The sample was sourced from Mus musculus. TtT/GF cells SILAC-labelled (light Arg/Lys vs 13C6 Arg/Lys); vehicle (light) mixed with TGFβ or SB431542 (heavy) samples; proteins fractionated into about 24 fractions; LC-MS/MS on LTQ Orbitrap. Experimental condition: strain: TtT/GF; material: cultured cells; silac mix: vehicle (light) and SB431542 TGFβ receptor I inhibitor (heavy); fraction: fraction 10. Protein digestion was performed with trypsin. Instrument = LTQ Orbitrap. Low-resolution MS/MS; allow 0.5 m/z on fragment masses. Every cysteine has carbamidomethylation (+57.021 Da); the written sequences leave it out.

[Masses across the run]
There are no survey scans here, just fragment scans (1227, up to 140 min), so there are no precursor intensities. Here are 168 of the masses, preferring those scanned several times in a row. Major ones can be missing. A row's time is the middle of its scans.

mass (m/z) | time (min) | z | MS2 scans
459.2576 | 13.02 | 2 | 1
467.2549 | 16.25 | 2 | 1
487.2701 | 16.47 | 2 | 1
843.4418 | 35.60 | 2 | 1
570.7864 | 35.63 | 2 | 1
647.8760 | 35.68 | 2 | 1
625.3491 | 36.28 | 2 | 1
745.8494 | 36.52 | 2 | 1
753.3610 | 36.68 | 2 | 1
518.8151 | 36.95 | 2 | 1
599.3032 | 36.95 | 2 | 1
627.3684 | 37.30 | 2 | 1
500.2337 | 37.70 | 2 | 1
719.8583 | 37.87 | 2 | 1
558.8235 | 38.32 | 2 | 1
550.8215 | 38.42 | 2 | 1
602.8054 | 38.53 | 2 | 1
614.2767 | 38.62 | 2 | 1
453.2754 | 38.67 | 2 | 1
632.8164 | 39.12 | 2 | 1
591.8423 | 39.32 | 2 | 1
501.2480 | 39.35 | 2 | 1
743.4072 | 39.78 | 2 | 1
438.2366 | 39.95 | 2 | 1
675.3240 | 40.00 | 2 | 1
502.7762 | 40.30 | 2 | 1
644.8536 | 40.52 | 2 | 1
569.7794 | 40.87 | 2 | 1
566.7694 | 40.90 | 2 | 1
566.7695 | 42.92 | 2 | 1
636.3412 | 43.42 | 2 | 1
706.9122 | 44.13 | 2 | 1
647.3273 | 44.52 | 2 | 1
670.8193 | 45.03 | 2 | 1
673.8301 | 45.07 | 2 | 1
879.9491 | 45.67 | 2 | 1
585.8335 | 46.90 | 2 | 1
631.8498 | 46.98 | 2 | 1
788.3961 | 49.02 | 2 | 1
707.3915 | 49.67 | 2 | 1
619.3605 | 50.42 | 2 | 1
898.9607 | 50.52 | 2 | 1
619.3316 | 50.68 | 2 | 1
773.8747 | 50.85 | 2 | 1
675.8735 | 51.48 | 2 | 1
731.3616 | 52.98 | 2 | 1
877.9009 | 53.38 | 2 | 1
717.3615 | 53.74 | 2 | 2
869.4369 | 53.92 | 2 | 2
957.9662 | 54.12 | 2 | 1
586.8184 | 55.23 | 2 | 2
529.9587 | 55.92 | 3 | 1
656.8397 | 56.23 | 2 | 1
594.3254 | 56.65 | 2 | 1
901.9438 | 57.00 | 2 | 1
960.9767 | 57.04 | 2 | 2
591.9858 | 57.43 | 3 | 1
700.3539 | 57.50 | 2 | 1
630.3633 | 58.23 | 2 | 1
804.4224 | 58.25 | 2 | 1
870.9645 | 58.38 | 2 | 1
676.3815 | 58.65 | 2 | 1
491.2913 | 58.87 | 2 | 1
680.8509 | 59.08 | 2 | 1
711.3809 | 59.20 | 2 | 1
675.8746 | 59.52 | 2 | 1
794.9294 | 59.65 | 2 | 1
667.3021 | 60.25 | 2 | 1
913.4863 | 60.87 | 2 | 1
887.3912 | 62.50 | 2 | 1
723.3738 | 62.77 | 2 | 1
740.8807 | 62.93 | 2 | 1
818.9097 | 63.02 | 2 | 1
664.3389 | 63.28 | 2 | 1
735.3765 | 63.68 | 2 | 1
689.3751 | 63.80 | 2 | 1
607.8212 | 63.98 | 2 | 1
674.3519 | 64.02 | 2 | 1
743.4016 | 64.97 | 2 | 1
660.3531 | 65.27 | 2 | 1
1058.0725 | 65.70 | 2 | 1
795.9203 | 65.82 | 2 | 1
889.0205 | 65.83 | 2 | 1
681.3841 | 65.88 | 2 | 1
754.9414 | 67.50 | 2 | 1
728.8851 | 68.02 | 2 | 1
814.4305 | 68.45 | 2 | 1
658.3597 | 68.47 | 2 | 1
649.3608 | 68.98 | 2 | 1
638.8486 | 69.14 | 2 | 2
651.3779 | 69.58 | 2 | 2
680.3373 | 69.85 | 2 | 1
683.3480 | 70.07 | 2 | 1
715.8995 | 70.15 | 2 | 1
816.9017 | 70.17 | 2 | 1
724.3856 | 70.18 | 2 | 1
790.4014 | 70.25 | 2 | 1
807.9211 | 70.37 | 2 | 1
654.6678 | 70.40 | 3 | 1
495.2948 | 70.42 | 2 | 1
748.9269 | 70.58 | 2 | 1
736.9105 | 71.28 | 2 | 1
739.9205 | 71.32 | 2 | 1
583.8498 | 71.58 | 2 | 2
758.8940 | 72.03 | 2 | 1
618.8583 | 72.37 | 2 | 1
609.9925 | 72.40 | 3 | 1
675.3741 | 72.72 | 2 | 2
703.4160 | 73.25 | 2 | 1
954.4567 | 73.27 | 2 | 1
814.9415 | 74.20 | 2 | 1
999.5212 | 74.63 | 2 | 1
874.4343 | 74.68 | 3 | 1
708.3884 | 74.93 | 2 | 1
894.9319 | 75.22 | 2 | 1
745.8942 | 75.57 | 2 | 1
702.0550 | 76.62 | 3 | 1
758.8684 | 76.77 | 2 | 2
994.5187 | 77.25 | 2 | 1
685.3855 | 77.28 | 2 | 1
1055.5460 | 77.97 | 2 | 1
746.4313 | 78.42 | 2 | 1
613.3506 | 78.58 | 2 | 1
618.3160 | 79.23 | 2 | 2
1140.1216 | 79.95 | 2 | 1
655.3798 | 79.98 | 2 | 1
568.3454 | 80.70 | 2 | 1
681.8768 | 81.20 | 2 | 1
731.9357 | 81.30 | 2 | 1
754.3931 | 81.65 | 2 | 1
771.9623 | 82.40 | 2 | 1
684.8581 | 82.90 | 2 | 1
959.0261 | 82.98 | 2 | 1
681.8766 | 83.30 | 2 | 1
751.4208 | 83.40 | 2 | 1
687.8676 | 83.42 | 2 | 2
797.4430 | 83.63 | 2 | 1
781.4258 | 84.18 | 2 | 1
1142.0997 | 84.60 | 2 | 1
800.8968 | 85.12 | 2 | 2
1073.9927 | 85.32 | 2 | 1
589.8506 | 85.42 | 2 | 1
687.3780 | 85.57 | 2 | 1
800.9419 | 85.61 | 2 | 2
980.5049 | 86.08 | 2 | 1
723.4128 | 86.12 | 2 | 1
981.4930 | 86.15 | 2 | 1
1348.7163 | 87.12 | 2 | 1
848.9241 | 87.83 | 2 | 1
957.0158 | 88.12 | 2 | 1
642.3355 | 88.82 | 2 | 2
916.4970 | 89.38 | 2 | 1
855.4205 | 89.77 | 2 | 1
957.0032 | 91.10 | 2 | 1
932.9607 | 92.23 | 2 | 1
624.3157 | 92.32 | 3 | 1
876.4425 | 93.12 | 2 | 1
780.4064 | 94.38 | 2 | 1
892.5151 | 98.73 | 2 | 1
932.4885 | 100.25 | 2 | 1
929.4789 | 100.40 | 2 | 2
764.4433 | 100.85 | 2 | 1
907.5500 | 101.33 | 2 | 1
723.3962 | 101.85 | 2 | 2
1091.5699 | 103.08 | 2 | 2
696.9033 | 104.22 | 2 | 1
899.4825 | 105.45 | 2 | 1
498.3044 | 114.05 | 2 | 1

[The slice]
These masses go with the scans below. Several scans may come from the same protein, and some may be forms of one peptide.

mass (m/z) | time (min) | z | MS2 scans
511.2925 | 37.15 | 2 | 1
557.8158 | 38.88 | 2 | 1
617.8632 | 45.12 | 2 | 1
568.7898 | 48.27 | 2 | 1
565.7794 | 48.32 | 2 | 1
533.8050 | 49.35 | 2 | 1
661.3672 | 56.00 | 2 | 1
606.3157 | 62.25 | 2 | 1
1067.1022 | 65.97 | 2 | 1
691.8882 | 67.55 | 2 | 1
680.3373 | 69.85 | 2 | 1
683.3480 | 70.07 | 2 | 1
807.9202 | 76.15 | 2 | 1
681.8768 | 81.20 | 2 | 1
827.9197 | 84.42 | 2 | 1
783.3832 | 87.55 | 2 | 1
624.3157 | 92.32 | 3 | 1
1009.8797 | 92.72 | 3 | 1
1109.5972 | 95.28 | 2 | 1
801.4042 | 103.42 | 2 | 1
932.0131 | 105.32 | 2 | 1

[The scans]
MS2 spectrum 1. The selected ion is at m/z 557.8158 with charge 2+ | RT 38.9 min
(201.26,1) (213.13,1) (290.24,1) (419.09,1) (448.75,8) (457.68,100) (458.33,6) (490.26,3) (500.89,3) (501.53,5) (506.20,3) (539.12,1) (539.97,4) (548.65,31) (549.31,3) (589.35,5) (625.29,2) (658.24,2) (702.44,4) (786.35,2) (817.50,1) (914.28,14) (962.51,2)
What it could be:
#1 LSPDIVAEHK[+6.0201] - 0.99
Protein: NAD(P)H dehydrogenase [quinone] 1 (Nqo1, Q64669)
Fragment annotation:
290.24 y2
448.75 y8-18^2+
457.68 y8^2+
490.26 y4
501.53 y9^2+
548.65 prec-18^2+
589.35 y5
702.44 y6
914.28 y8
962.51 b9

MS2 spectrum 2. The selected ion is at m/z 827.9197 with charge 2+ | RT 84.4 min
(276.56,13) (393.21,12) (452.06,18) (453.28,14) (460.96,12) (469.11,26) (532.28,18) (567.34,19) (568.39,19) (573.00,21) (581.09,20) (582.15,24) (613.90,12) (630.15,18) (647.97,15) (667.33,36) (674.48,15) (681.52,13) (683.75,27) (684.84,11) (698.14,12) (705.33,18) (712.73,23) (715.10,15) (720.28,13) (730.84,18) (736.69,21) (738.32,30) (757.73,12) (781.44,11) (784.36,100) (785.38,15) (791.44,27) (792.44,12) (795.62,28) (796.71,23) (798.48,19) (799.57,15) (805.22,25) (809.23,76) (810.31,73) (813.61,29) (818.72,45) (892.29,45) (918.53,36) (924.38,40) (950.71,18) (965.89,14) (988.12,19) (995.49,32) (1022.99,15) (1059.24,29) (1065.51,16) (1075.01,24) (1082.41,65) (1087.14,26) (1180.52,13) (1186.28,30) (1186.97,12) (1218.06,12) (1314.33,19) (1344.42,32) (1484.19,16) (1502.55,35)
What it could be:
#1 YFYVSAEQVVQGMK[+6.0201] - 0.99
Protein: Thioredoxin domain-containing protein 12 (Txndc12, Q9CQU0)
Fragment annotation:
452.06 y4-17
469.11 y4
568.39 y5
573.00 b4
667.33 y6
818.72 prec-18^2+
924.38 y8
988.12 b8
995.49 y9
1082.41 y10
1186.28 b10
1314.33 b11
1344.42 y12
1502.55 b13

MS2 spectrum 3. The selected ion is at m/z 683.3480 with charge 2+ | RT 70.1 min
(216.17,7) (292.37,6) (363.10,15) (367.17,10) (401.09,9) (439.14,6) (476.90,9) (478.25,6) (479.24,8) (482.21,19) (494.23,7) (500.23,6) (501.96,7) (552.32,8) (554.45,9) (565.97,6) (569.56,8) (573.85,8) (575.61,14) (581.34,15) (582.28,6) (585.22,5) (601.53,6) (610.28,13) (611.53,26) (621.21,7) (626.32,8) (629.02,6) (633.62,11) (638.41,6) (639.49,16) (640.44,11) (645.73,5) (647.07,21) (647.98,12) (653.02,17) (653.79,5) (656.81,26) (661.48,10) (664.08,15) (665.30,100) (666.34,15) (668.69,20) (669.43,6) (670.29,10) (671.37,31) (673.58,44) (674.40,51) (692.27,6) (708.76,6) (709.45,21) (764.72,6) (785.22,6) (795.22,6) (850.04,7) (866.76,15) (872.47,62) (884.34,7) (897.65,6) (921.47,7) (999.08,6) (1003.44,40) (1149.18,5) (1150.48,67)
What it could be:
#1 TNFMYQVDTLK[+6.0201] - 0.99
Protein: Leucine-rich repeat flightless-interacting protein 1 (Lrrfip1, Q3UZ39)
Fragment annotation:
216.17 b2
363.10 b3
367.17 y3
482.21 y4
494.23 b4
581.34 y5
582.28 y5 isotope
674.40 prec-18^2+
692.27 y6-17
709.45 y6
785.22 b6
872.47 y7
884.34 b7
1003.44 y8
1150.48 y9

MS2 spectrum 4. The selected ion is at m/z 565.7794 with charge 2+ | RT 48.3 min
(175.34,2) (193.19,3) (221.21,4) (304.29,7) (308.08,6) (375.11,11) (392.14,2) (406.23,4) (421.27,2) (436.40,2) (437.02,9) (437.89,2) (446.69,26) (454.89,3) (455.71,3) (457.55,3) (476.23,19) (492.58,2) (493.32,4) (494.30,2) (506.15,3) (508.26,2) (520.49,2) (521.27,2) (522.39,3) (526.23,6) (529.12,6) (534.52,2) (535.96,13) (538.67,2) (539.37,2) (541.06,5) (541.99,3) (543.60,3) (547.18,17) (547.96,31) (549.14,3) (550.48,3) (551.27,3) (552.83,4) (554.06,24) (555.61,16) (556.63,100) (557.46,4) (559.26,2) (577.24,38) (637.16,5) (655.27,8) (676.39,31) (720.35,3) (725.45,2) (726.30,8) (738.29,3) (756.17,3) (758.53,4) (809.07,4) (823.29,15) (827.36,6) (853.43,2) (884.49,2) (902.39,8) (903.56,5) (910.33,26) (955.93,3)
What it could be:
#1 GYSFVTTAER - 0.99
Protein: Actin, aortic smooth muscle (Acta2, P62737) (or a close relative)
Fragment annotation:
193.19 a2
221.21 b2
304.29 y2
308.08 b3
375.11 y3
437.02 b4-18
437.89 b4-18 isotope
446.69 y8-18^2+
476.23 y4
554.06 b5
556.63 prec-18^2+
559.26 y5-18
577.24 y5
637.16 b6-18
655.27 b6
676.39 y6
738.29 b7-18
823.29 y7
827.36 b8
910.33 y8

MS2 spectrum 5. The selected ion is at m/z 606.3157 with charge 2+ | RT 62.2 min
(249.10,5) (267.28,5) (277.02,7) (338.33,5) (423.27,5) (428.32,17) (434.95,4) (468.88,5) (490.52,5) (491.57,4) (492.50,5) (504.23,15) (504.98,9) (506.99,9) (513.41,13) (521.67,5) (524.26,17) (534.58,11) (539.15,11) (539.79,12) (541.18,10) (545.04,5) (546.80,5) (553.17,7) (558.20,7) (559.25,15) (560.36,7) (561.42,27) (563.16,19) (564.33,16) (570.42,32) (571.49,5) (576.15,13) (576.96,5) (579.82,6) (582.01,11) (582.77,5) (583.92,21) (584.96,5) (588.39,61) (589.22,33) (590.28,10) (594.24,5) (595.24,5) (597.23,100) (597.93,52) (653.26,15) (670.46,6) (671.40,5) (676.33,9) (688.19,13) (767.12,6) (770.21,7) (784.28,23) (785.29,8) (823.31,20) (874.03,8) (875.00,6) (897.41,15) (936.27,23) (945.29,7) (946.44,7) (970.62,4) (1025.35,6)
What it could be:
#1 VSQLMEWANK[+6.0201] - 0.99
Protein: Dolichyl-diphosphooligosaccharide--protein glycosyltransferase subunit MAGT1 (Magt1, Q9CQY5)
Fragment annotation:
249.10 y2-18
267.28 y2
428.32 b4
504.23 y8-18^2+
513.41 y8^2+
524.26 y4
541.18 b5-18
559.25 b5
560.36 b5 isotope
597.23 prec-18^2+
653.26 y5
688.19 b6
784.28 y6
785.29 y6 isotope
897.41 y7
945.29 b8

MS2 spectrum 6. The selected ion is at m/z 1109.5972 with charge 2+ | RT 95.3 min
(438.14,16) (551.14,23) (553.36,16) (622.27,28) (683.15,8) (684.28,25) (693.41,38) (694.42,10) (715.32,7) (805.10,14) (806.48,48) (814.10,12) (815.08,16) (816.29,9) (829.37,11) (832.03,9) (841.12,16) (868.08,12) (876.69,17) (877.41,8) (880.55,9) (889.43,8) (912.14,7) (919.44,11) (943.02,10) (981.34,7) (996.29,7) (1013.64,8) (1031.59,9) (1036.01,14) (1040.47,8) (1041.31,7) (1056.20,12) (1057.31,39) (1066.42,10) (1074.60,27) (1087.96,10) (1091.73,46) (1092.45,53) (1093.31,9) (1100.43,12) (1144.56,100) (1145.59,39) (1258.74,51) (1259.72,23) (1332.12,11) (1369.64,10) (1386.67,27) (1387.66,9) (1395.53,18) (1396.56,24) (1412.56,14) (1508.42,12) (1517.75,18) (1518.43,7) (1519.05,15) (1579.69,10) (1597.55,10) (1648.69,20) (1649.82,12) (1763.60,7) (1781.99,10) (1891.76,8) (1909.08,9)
What it could be:
#1 QLTVQMMQNPQILAALQER[+6.0201] - 0.99
Protein: Nucleosome assembly protein 1-like 1 (Nap1l1, P28656)
Fragment annotation:
438.14 y3
551.14 y4
553.36 b5-17
622.27 y5
683.15 b6-18
684.28 b6-17
693.41 y6
694.42 y6 isotope
806.48 y7
919.44 y8
1057.31 b9-17
1074.60 b9
1100.43 prec-18^2+
1144.56 y10
1145.59 y10 isotope
1258.74 y11
1259.72 y11 isotope
1369.64 y12-17
1386.67 y12
1387.66 y12 isotope
1395.53 b12-17
1412.56 b12
1517.75 y13
1579.69 b14-17
1648.69 y14
1763.60 b16-17
1891.76 b17-17
1909.08 b17

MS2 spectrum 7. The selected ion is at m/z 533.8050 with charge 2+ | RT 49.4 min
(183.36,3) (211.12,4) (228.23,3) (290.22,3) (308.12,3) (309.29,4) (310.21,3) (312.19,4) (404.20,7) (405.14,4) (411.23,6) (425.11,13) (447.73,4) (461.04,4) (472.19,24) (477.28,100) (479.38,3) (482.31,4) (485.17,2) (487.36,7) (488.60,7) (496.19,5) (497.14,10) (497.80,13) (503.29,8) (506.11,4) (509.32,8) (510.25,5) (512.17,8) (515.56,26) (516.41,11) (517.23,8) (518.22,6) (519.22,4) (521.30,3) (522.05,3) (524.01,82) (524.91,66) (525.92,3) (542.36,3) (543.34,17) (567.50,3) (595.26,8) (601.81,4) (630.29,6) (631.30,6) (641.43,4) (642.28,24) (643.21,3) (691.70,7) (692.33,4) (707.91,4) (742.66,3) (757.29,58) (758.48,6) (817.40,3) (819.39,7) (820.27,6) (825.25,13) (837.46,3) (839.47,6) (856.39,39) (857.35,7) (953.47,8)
What it could be:
#1 LPVDVAYQR[+6.0201] - 0.99
Protein: Plectin (Plec, Q9QXS1)
Fragment annotation:
211.12 b2
425.11 b4
472.19 y3
477.28 y8^2+
543.34 y4
595.26 b6
642.28 y5
643.21 y5 isotope
757.29 y6
856.39 y7
857.35 y7 isotope
953.47 y8

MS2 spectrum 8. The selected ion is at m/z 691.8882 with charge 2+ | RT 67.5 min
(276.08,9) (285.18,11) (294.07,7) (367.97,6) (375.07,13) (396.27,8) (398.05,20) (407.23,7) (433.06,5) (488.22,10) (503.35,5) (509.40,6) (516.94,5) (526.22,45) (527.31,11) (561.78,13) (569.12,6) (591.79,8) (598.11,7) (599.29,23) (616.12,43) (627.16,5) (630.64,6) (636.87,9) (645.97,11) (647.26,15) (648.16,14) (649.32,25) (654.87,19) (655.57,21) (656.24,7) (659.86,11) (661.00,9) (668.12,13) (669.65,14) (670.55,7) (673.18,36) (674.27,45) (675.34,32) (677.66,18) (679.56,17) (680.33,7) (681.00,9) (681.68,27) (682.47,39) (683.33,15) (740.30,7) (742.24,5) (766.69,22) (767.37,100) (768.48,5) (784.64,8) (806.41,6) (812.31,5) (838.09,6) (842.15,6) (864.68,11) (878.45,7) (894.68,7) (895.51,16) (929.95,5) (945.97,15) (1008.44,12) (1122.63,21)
What it could be:
#1 FINLQPSTLTDK[+6.0201] - 0.80
Protein: Outer mitochondrial transmembrane helix translocase (Atad1, Q9D5T0), if the peptide is right
Fragment annotation:
375.07 b3
488.22 b4
561.78 y10^2+
599.29 b5-17
616.12 b5
682.47 prec-18^2+
767.37 y7
768.48 y7 isotope
878.45 y8-17
895.51 y8
1008.44 y9
1122.63 y10

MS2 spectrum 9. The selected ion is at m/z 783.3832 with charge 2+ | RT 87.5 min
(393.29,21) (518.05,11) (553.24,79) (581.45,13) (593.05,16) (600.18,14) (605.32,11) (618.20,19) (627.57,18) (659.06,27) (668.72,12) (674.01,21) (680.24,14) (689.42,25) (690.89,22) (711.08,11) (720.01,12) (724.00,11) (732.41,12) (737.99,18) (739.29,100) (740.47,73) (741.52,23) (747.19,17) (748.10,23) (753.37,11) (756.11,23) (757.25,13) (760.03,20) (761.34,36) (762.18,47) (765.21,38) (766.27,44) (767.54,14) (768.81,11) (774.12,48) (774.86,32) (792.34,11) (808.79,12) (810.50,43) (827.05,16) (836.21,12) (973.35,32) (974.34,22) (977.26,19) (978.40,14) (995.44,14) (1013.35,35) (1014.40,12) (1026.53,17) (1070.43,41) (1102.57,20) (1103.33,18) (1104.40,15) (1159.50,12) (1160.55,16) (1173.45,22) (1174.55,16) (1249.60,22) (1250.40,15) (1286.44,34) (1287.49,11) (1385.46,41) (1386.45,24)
What it could be:
#1 STQFEYAWCLVR[+6.0201] - 0.99
Protein: Mitochondrial fission 1 protein (Fis1, Q9CQ92)
Fragment annotation:
393.29 y3
553.24 y4
593.05 b5
689.42 y10^2+
739.29 y5
756.11 b6
757.25 b6 isotope
774.12 prec-18^2+
810.50 y6
973.35 y7
974.34 y7 isotope
995.44 b8-18
1013.35 b8
1014.40 b8 isotope
1102.57 y8
1173.45 b9
1174.55 b9 isotope
1249.60 y9
1286.44 b10
1287.49 b10 isotope
1385.46 b11
1386.45 b11 isotope

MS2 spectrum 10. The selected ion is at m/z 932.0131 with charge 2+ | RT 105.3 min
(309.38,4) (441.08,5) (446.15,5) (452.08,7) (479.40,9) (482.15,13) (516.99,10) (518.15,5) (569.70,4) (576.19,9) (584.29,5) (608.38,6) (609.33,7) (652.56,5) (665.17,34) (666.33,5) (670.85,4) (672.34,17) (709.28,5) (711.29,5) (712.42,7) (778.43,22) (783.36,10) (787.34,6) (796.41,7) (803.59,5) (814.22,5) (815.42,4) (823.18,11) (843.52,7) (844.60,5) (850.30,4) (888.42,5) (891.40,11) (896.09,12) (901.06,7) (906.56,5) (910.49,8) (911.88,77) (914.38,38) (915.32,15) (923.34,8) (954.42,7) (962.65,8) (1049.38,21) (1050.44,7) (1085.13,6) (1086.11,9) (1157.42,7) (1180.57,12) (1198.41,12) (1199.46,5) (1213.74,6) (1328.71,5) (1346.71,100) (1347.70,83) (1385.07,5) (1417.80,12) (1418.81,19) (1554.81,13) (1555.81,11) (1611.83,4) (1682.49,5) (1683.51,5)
What it could be:
#1 MSQVAPSLSALIGEAVGAR[+6.0201] - 0.99
Protein: Nucleolar protein 56 (Nop56, Q9D6Z1)
Fragment annotation:
309.38 y3
446.15 b4
479.40 y5
482.15 y10^2+
516.99 b5
608.38 y6
665.17 y7
666.33 y7 isotope
709.28 y15^2+
778.43 y8
796.41 b8-18
814.22 b8
823.18 y17^2+
891.40 y9
954.42 b10-18
962.65 y10
1049.38 y11
1050.44 y11 isotope
1180.57 b12-18
1198.41 b12
1199.46 b12 isotope
1328.71 y14-18
1346.71 y14
1347.70 y14 isotope
1417.80 y15
1554.81 b16
1555.81 b16 isotope
1611.83 b17

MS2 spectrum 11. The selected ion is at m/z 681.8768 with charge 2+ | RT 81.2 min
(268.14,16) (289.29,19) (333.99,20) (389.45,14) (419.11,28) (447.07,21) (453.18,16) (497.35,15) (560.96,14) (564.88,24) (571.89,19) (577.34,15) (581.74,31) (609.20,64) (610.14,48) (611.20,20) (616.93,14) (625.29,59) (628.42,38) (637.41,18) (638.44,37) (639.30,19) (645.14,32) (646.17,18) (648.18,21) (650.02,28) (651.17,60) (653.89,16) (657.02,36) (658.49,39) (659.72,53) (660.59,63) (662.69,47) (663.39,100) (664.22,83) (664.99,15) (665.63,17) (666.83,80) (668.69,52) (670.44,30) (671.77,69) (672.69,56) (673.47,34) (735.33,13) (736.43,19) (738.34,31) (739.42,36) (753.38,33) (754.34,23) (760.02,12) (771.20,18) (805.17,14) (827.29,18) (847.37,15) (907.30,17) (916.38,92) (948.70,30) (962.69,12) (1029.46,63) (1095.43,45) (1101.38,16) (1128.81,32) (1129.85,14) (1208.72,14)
What it could be:
#1 YAVLYQPLFDK[+6.0201] - 0.99
Protein: Nucleosome assembly protein 1-like 1 (Nap1l1, P28656)
Fragment annotation:
268.14 y2
333.99 b3
419.11 a4
447.07 b4
564.88 y9^2+
625.29 y5
735.33 y6-18
738.34 b6
753.38 y6
916.38 y7
1029.46 y8
1095.43 b9

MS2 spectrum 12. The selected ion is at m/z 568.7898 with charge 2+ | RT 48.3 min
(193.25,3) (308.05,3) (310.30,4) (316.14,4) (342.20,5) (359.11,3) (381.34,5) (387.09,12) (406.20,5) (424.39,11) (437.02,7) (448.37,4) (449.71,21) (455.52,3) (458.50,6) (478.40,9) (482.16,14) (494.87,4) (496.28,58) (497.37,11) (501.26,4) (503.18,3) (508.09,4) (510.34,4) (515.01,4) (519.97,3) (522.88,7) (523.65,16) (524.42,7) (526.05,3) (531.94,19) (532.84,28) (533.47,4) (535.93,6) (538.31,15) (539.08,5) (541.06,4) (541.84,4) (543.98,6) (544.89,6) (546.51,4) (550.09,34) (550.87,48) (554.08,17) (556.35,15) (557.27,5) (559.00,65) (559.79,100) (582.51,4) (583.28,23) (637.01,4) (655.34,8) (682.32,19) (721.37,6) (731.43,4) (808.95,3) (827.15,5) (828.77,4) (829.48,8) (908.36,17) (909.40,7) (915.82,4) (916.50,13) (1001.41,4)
Relative to scan 4, the neutral mass is about 6.02 Da heavier. The peaks in common include that scan's b3, b5 and b6. Moved by the same mass: that scan's y2 to 310.30, y3 to 381.34, y4 to 482.16, y5 to 583.28, y6 to 682.32.
What it could be:
#1 GYSFVTTAER[+6.0201] - 0.99
Protein: Actin, aortic smooth muscle (Acta2, P62737) (or a close relative)
Fragment annotation:
308.05 b3
310.30 y2
381.34 y3
437.02 b4-18
449.71 y8-18^2+
482.16 y4
554.08 b5
559.79 prec-18^2+
583.28 y5
655.34 b6
682.32 y6
829.48 y7
916.50 y8

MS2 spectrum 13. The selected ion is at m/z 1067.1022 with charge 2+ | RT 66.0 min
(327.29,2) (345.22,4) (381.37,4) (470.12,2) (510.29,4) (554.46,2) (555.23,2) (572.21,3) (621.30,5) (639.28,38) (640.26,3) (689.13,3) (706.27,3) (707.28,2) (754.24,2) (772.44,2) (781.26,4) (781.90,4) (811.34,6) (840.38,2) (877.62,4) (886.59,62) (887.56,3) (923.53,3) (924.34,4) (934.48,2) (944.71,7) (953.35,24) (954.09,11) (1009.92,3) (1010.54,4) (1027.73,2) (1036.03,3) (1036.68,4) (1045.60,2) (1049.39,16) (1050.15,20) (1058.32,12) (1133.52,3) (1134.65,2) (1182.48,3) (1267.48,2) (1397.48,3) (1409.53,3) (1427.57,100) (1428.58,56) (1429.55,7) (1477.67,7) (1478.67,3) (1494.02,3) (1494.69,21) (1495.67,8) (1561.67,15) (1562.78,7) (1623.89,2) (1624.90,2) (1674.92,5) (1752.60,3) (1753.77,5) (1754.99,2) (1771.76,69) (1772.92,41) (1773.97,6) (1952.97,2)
What it could be:
#1 NLK[+6.0201]PIK[+6.0201]PMQFLGDEETVR[+6.0201] - 0.99
Protein: Phosphoglycerate mutase 1 (Pgam1, Q9DBJ1)
Fragment annotation:
345.22 b3-17
381.37 y3
510.29 y4
554.46 b5-18
572.21 b5
621.30 y5-18
639.28 y5
640.26 y5 isotope
706.27 b6
754.24 y6
772.44 y13-18^2+
781.26 y13^2+
811.34 y7
886.59 y15^2+
924.34 y8
934.48 b8
953.35 y16^2+
1009.92 y17^2+
1045.60 b9-17
1058.32 prec-18^2+
1182.48 y10-17
1409.53 y12-18
1427.57 y12
1428.58 y12 isotope
1477.67 b13-17
1478.67 b13-17 isotope
1494.69 b13
1495.67 b13 isotope
1561.67 y13
1562.78 y13 isotope
1623.89 b14
1624.90 b14 isotope
1674.92 y14
1753.77 y15-18
1771.76 y15
1772.92 y15 isotope
1952.97 b17

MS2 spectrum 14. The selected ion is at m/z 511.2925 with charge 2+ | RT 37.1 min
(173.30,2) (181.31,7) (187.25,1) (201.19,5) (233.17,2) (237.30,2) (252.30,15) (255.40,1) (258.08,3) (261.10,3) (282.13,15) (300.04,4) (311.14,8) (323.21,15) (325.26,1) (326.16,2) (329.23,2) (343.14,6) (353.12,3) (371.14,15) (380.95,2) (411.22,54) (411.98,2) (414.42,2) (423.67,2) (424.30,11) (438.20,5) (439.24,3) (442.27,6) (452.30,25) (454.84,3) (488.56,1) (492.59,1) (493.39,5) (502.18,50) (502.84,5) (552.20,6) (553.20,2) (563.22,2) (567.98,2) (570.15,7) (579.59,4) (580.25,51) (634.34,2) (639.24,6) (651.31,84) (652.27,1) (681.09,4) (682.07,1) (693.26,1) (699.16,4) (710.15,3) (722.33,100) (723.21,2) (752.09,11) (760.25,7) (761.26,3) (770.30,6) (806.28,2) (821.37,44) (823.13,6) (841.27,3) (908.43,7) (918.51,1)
What it could be:
#1 LSVAAQEAAR[+6.0201] - 0.99
Protein: Plectin (Plec, Q9QXS1)
Fragment annotation:
201.19 b2
252.30 y2
282.13 b3-18
300.04 b3
323.21 y3
326.16 y6^2+
343.14 a4
353.12 b4-18
371.14 b4
411.22 y8^2+
424.30 b5-18
442.27 b5
452.30 y4
454.84 y9^2+
502.18 prec-18^2+
552.20 b6-18
570.15 b6
580.25 y5
651.31 y6
652.27 y6 isotope
722.33 y7
723.21 y7 isotope
770.30 b8
821.37 y8
841.27 b9
908.43 y9

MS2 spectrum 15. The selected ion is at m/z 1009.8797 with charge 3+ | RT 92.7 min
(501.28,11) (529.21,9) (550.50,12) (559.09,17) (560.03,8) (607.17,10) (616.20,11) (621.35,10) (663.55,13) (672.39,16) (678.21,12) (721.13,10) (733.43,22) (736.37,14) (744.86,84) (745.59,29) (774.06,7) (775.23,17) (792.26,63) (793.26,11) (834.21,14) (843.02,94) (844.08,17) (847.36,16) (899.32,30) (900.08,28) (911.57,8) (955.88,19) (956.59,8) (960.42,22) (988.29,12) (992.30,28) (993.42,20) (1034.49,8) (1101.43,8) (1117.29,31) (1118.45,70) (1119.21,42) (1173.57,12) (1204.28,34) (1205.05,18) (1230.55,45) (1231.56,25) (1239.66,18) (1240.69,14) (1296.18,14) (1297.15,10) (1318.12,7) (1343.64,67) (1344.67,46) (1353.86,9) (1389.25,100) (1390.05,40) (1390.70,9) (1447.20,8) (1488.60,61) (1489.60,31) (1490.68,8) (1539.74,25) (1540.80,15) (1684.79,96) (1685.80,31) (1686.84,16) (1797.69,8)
What it could be:
#1 HIADLAGNPEVILPVPAFNVINGGSHAGNK[+6.0201] - 0.99
Protein: Alpha-enolase (Eno1, P17182)
Fragment annotation:
616.20 b12^2+
621.35 b6
672.39 b13^2+
678.21 b7
721.13 b14^2+
733.43 y8
744.86 y15^2+
775.23 b8-17
792.26 b8
793.26 b8 isotope
843.02 y17^2+
847.36 y9
899.32 y18^2+
955.88 y19^2+
960.42 y10
1034.49 b20^2+
1118.45 y22^2+
1173.57 y12
1204.28 y24^2+
1230.55 b12
1231.56 b12 isotope
1239.66 y25^2+ or b25-18^2+
1296.18 y26^2+
1343.64 b13
1344.67 b13 isotope
1353.86 y27^2+
1389.25 y28^2+
1488.60 y15
1489.60 y15 isotope
1539.74 b15
1540.80 b15 isotope
1684.79 y17
1685.80 y17 isotope

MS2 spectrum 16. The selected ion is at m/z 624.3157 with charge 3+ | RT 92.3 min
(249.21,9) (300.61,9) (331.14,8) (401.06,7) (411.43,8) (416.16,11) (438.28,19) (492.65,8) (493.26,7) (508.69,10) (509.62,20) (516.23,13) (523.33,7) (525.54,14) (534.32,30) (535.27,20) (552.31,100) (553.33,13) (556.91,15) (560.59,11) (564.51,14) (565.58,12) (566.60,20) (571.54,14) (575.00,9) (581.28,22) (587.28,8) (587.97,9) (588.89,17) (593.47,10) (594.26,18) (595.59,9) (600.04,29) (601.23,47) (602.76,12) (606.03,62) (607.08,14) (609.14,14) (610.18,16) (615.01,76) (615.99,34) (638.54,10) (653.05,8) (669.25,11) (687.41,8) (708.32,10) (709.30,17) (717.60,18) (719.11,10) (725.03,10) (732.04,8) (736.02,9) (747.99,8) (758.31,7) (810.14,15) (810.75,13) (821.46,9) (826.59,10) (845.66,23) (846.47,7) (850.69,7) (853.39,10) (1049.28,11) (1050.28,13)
What it could be:
#1 AVCMLSNTTAIAEAWAR[+6.0201] - 0.90
Protein: Tubulin alpha-1A chain (Tuba1a, P68369) (or a close relative)
Fragment annotation:
331.14 b3
438.28 y3
525.54 b10^2+
638.54 y5
709.30 y6
717.60 b14^2+
758.31 b7-18
810.75 b15^2+

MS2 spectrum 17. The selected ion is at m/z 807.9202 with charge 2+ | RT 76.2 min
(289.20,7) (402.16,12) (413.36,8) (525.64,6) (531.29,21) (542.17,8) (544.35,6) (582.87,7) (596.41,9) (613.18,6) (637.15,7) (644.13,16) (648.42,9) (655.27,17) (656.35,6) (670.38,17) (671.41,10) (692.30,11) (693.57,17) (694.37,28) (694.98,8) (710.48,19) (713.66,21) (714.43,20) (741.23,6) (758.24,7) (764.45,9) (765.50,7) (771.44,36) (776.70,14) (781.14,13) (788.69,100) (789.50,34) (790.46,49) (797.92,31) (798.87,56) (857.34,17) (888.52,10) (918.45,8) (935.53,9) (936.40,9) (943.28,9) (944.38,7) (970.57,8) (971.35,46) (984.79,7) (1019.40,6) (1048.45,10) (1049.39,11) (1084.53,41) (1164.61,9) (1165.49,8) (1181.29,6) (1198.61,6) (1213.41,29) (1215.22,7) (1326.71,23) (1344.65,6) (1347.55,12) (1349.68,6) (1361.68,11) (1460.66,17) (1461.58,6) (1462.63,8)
What it could be:
#1 CQLEINFNTLQTK[+6.0201] - 0.99
Protein: Alpha-actinin-4 (Actn4, P57780) (or a close relative)
Fragment annotation:
289.20 b2
402.16 b3
531.29 b4
596.41 y5
644.13 b5
692.30 y6-18
710.48 y6
741.23 b6-17
758.24 b6
798.87 prec-18^2+
857.34 y7
971.35 y8
1019.40 b8
1084.53 y9
1213.41 y10
1326.71 y11
1344.65 b11-17
1361.68 b11
1462.63 b12

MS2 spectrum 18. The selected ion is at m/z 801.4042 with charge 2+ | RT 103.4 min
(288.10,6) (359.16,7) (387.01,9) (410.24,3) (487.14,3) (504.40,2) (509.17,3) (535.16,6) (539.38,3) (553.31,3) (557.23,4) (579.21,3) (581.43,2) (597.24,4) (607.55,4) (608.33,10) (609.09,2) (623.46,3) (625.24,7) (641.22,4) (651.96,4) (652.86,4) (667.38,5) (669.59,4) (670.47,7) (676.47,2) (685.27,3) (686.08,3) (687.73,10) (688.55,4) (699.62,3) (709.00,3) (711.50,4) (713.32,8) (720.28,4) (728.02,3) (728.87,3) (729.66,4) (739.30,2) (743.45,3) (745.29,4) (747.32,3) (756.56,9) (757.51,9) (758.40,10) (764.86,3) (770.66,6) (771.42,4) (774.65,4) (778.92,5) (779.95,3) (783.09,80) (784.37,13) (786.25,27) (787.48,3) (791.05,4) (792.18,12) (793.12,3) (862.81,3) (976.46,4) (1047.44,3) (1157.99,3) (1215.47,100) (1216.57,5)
What it could be: no peptide assigned

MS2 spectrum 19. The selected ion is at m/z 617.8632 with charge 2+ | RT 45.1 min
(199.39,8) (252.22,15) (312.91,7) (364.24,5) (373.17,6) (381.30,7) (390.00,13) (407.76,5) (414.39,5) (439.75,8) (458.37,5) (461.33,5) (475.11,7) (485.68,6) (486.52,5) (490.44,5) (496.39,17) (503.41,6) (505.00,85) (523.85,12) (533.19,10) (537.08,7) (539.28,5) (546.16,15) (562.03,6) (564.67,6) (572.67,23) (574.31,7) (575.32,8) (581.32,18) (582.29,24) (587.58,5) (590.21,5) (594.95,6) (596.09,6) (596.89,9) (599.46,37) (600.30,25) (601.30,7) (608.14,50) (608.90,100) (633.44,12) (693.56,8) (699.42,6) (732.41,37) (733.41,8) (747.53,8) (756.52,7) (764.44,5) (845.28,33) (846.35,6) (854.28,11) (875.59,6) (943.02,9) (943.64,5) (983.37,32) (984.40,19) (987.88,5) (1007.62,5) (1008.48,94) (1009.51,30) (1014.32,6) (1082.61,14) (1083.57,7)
What it could be:
#1 IIYIVHDEVK[+6.0201] - 0.99
Protein: Proteasome subunit alpha type-3 (Psma3, O70435)
Fragment annotation:
199.39 a2
252.22 y2
364.24 y3-17
381.30 y3
390.00 b3
496.39 y4
503.41 b4
505.00 y8^2+
608.90 prec-18^2+
633.44 y5
732.41 y6
733.41 y6 isotope
845.28 y7
846.35 y7 isotope
854.28 b7
983.37 b8
984.40 b8 isotope
1008.48 y8
1009.51 y8 isotope
1082.61 b9
1083.57 b9 isotope

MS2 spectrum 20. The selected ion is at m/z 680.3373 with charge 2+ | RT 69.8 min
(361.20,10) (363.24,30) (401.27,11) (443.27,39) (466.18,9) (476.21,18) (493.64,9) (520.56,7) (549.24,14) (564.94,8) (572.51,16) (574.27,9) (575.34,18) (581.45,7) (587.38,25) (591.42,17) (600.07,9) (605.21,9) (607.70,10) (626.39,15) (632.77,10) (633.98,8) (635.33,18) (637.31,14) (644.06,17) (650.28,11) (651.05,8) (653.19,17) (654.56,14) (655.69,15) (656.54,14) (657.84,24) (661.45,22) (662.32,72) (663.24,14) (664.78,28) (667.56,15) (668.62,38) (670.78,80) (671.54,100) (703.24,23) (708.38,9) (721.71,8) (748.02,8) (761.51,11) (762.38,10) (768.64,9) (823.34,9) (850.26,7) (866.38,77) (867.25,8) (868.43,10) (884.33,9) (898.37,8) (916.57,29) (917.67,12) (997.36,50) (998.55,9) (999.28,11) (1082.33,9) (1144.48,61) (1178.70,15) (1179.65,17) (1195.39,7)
Against scan 3, the neutral mass is about 6.02 Da lighter. Shared peaks include scan 3's b3 and b7. Moved by the same mass: that scan's y3 to 361.20, y5 to 575.34, y6 to 703.24, y7 to 866.38, y8 to 997.36.
What it could be:
#1 TNFMYQVDTLK - 0.99
Protein: Leucine-rich repeat flightless-interacting protein 1 (Lrrfip1, Q3UZ39)
Fragment annotation:
361.20 y3
363.24 b3
466.18 a4
476.21 y4 or b4-18
575.34 y5
671.54 prec-18^2+
703.24 y6
866.38 y7
884.33 b7
997.36 y8
998.55 y8 isotope
999.28 b8
1082.33 b9-18
1144.48 y9
1195.39 b10-18

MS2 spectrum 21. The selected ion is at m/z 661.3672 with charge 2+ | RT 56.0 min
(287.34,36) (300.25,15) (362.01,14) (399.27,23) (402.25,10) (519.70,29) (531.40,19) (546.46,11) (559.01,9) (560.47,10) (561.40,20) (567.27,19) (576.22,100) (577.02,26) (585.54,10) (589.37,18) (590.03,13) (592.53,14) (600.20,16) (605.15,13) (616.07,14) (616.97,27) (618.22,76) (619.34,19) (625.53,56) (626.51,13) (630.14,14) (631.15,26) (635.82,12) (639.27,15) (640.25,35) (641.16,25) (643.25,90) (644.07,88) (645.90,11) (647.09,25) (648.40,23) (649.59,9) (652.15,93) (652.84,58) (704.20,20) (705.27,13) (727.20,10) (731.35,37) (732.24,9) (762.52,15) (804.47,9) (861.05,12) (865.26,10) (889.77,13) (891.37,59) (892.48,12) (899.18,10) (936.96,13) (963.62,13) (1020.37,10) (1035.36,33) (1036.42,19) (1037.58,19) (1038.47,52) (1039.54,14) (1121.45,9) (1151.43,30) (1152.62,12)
What it could be:
#1 AVLFCLSEDK[+6.0201]K[+6.0201] - 0.99
Protein: Cofilin-1 (Cfl1, P18760)
Fragment annotation:
287.34 y2
402.25 y3
519.70 y8^2+
576.22 y9^2+
600.20 y5-18
618.22 y5
619.34 y5 isotope
652.15 prec-18^2+
704.20 b6
731.35 y6
732.24 y6 isotope
891.37 y7
892.48 y7 isotope
1035.36 b9
1036.42 b9 isotope
1038.47 y8
1039.54 y8 isotope
1151.43 y9 or b10-18

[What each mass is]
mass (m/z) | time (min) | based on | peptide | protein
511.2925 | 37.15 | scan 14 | LSVAAQEAAR[+6.0201] | Plec
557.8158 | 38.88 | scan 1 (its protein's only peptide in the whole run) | LSPDIVAEHK[+6.0201] | Nqo1 (rests on one peptide)
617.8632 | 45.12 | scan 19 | IIYIVHDEVK[+6.0201] | Psma3
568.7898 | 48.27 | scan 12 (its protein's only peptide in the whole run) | GYSFVTTAER[+6.0201] | Acta2 (or a close relative) (rests on one peptide)
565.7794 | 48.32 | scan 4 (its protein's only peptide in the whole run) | GYSFVTTAER | Acta2 (or a close relative) (rests on one peptide)
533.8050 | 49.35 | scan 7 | LPVDVAYQR[+6.0201] | Plec
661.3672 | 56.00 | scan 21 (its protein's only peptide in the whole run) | AVLFCLSEDK[+6.0201]K[+6.0201] | Cfl1 (rests on one peptide)
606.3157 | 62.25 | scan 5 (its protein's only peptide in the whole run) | VSQLMEWANK[+6.0201] | Magt1 (rests on one peptide)
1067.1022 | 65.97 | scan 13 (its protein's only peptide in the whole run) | NLK[+6.0201]PIK[+6.0201]PMQFLGDEETVR[+6.0201] | Pgam1 (rests on one peptide)
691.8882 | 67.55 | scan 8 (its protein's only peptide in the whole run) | FINLQPSTLTDK[+6.0201] (uncertain) | Atad1, if the peptide is right (rests on one peptide)
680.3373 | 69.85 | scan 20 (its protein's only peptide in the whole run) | TNFMYQVDTLK | Lrrfip1 (rests on one peptide)
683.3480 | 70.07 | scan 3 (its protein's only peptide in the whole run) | TNFMYQVDTLK[+6.0201] | Lrrfip1 (rests on one peptide)
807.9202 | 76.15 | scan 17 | CQLEINFNTLQTK[+6.0201] | Actn4 (or a close relative)
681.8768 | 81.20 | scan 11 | YAVLYQPLFDK[+6.0201] | Nap1l1
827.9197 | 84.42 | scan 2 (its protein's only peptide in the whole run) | YFYVSAEQVVQGMK[+6.0201] | Txndc12 (rests on one peptide)
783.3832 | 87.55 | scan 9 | STQFEYAWCLVR[+6.0201] | Fis1
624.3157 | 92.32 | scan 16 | AVCMLSNTTAIAEAWAR[+6.0201] | Tuba1a (or a close relative)
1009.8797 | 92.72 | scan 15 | HIADLAGNPEVILPVPAFNVINGGSHAGNK[+6.0201] | Eno1
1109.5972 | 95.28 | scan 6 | QLTVQMMQNPQILAALQER[+6.0201] | Nap1l1
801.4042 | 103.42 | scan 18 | unassigned | -
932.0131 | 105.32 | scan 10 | MSQVAPSLSALIGEAVGAR[+6.0201] | Nop56

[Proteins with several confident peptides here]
- Scans 6 and 11: 2 peptides of Nucleosome assembly protein 1-like 1 (Nap1l1, P28656). These scans cover residues 37-55 and 106-116 of its 391 residues.
- Scans 7 and 14: 2 peptides of Plectin (Plec, Q9QXS1). These scans cover residues 2428-2437 and 3627-3635 of its 4691 residues.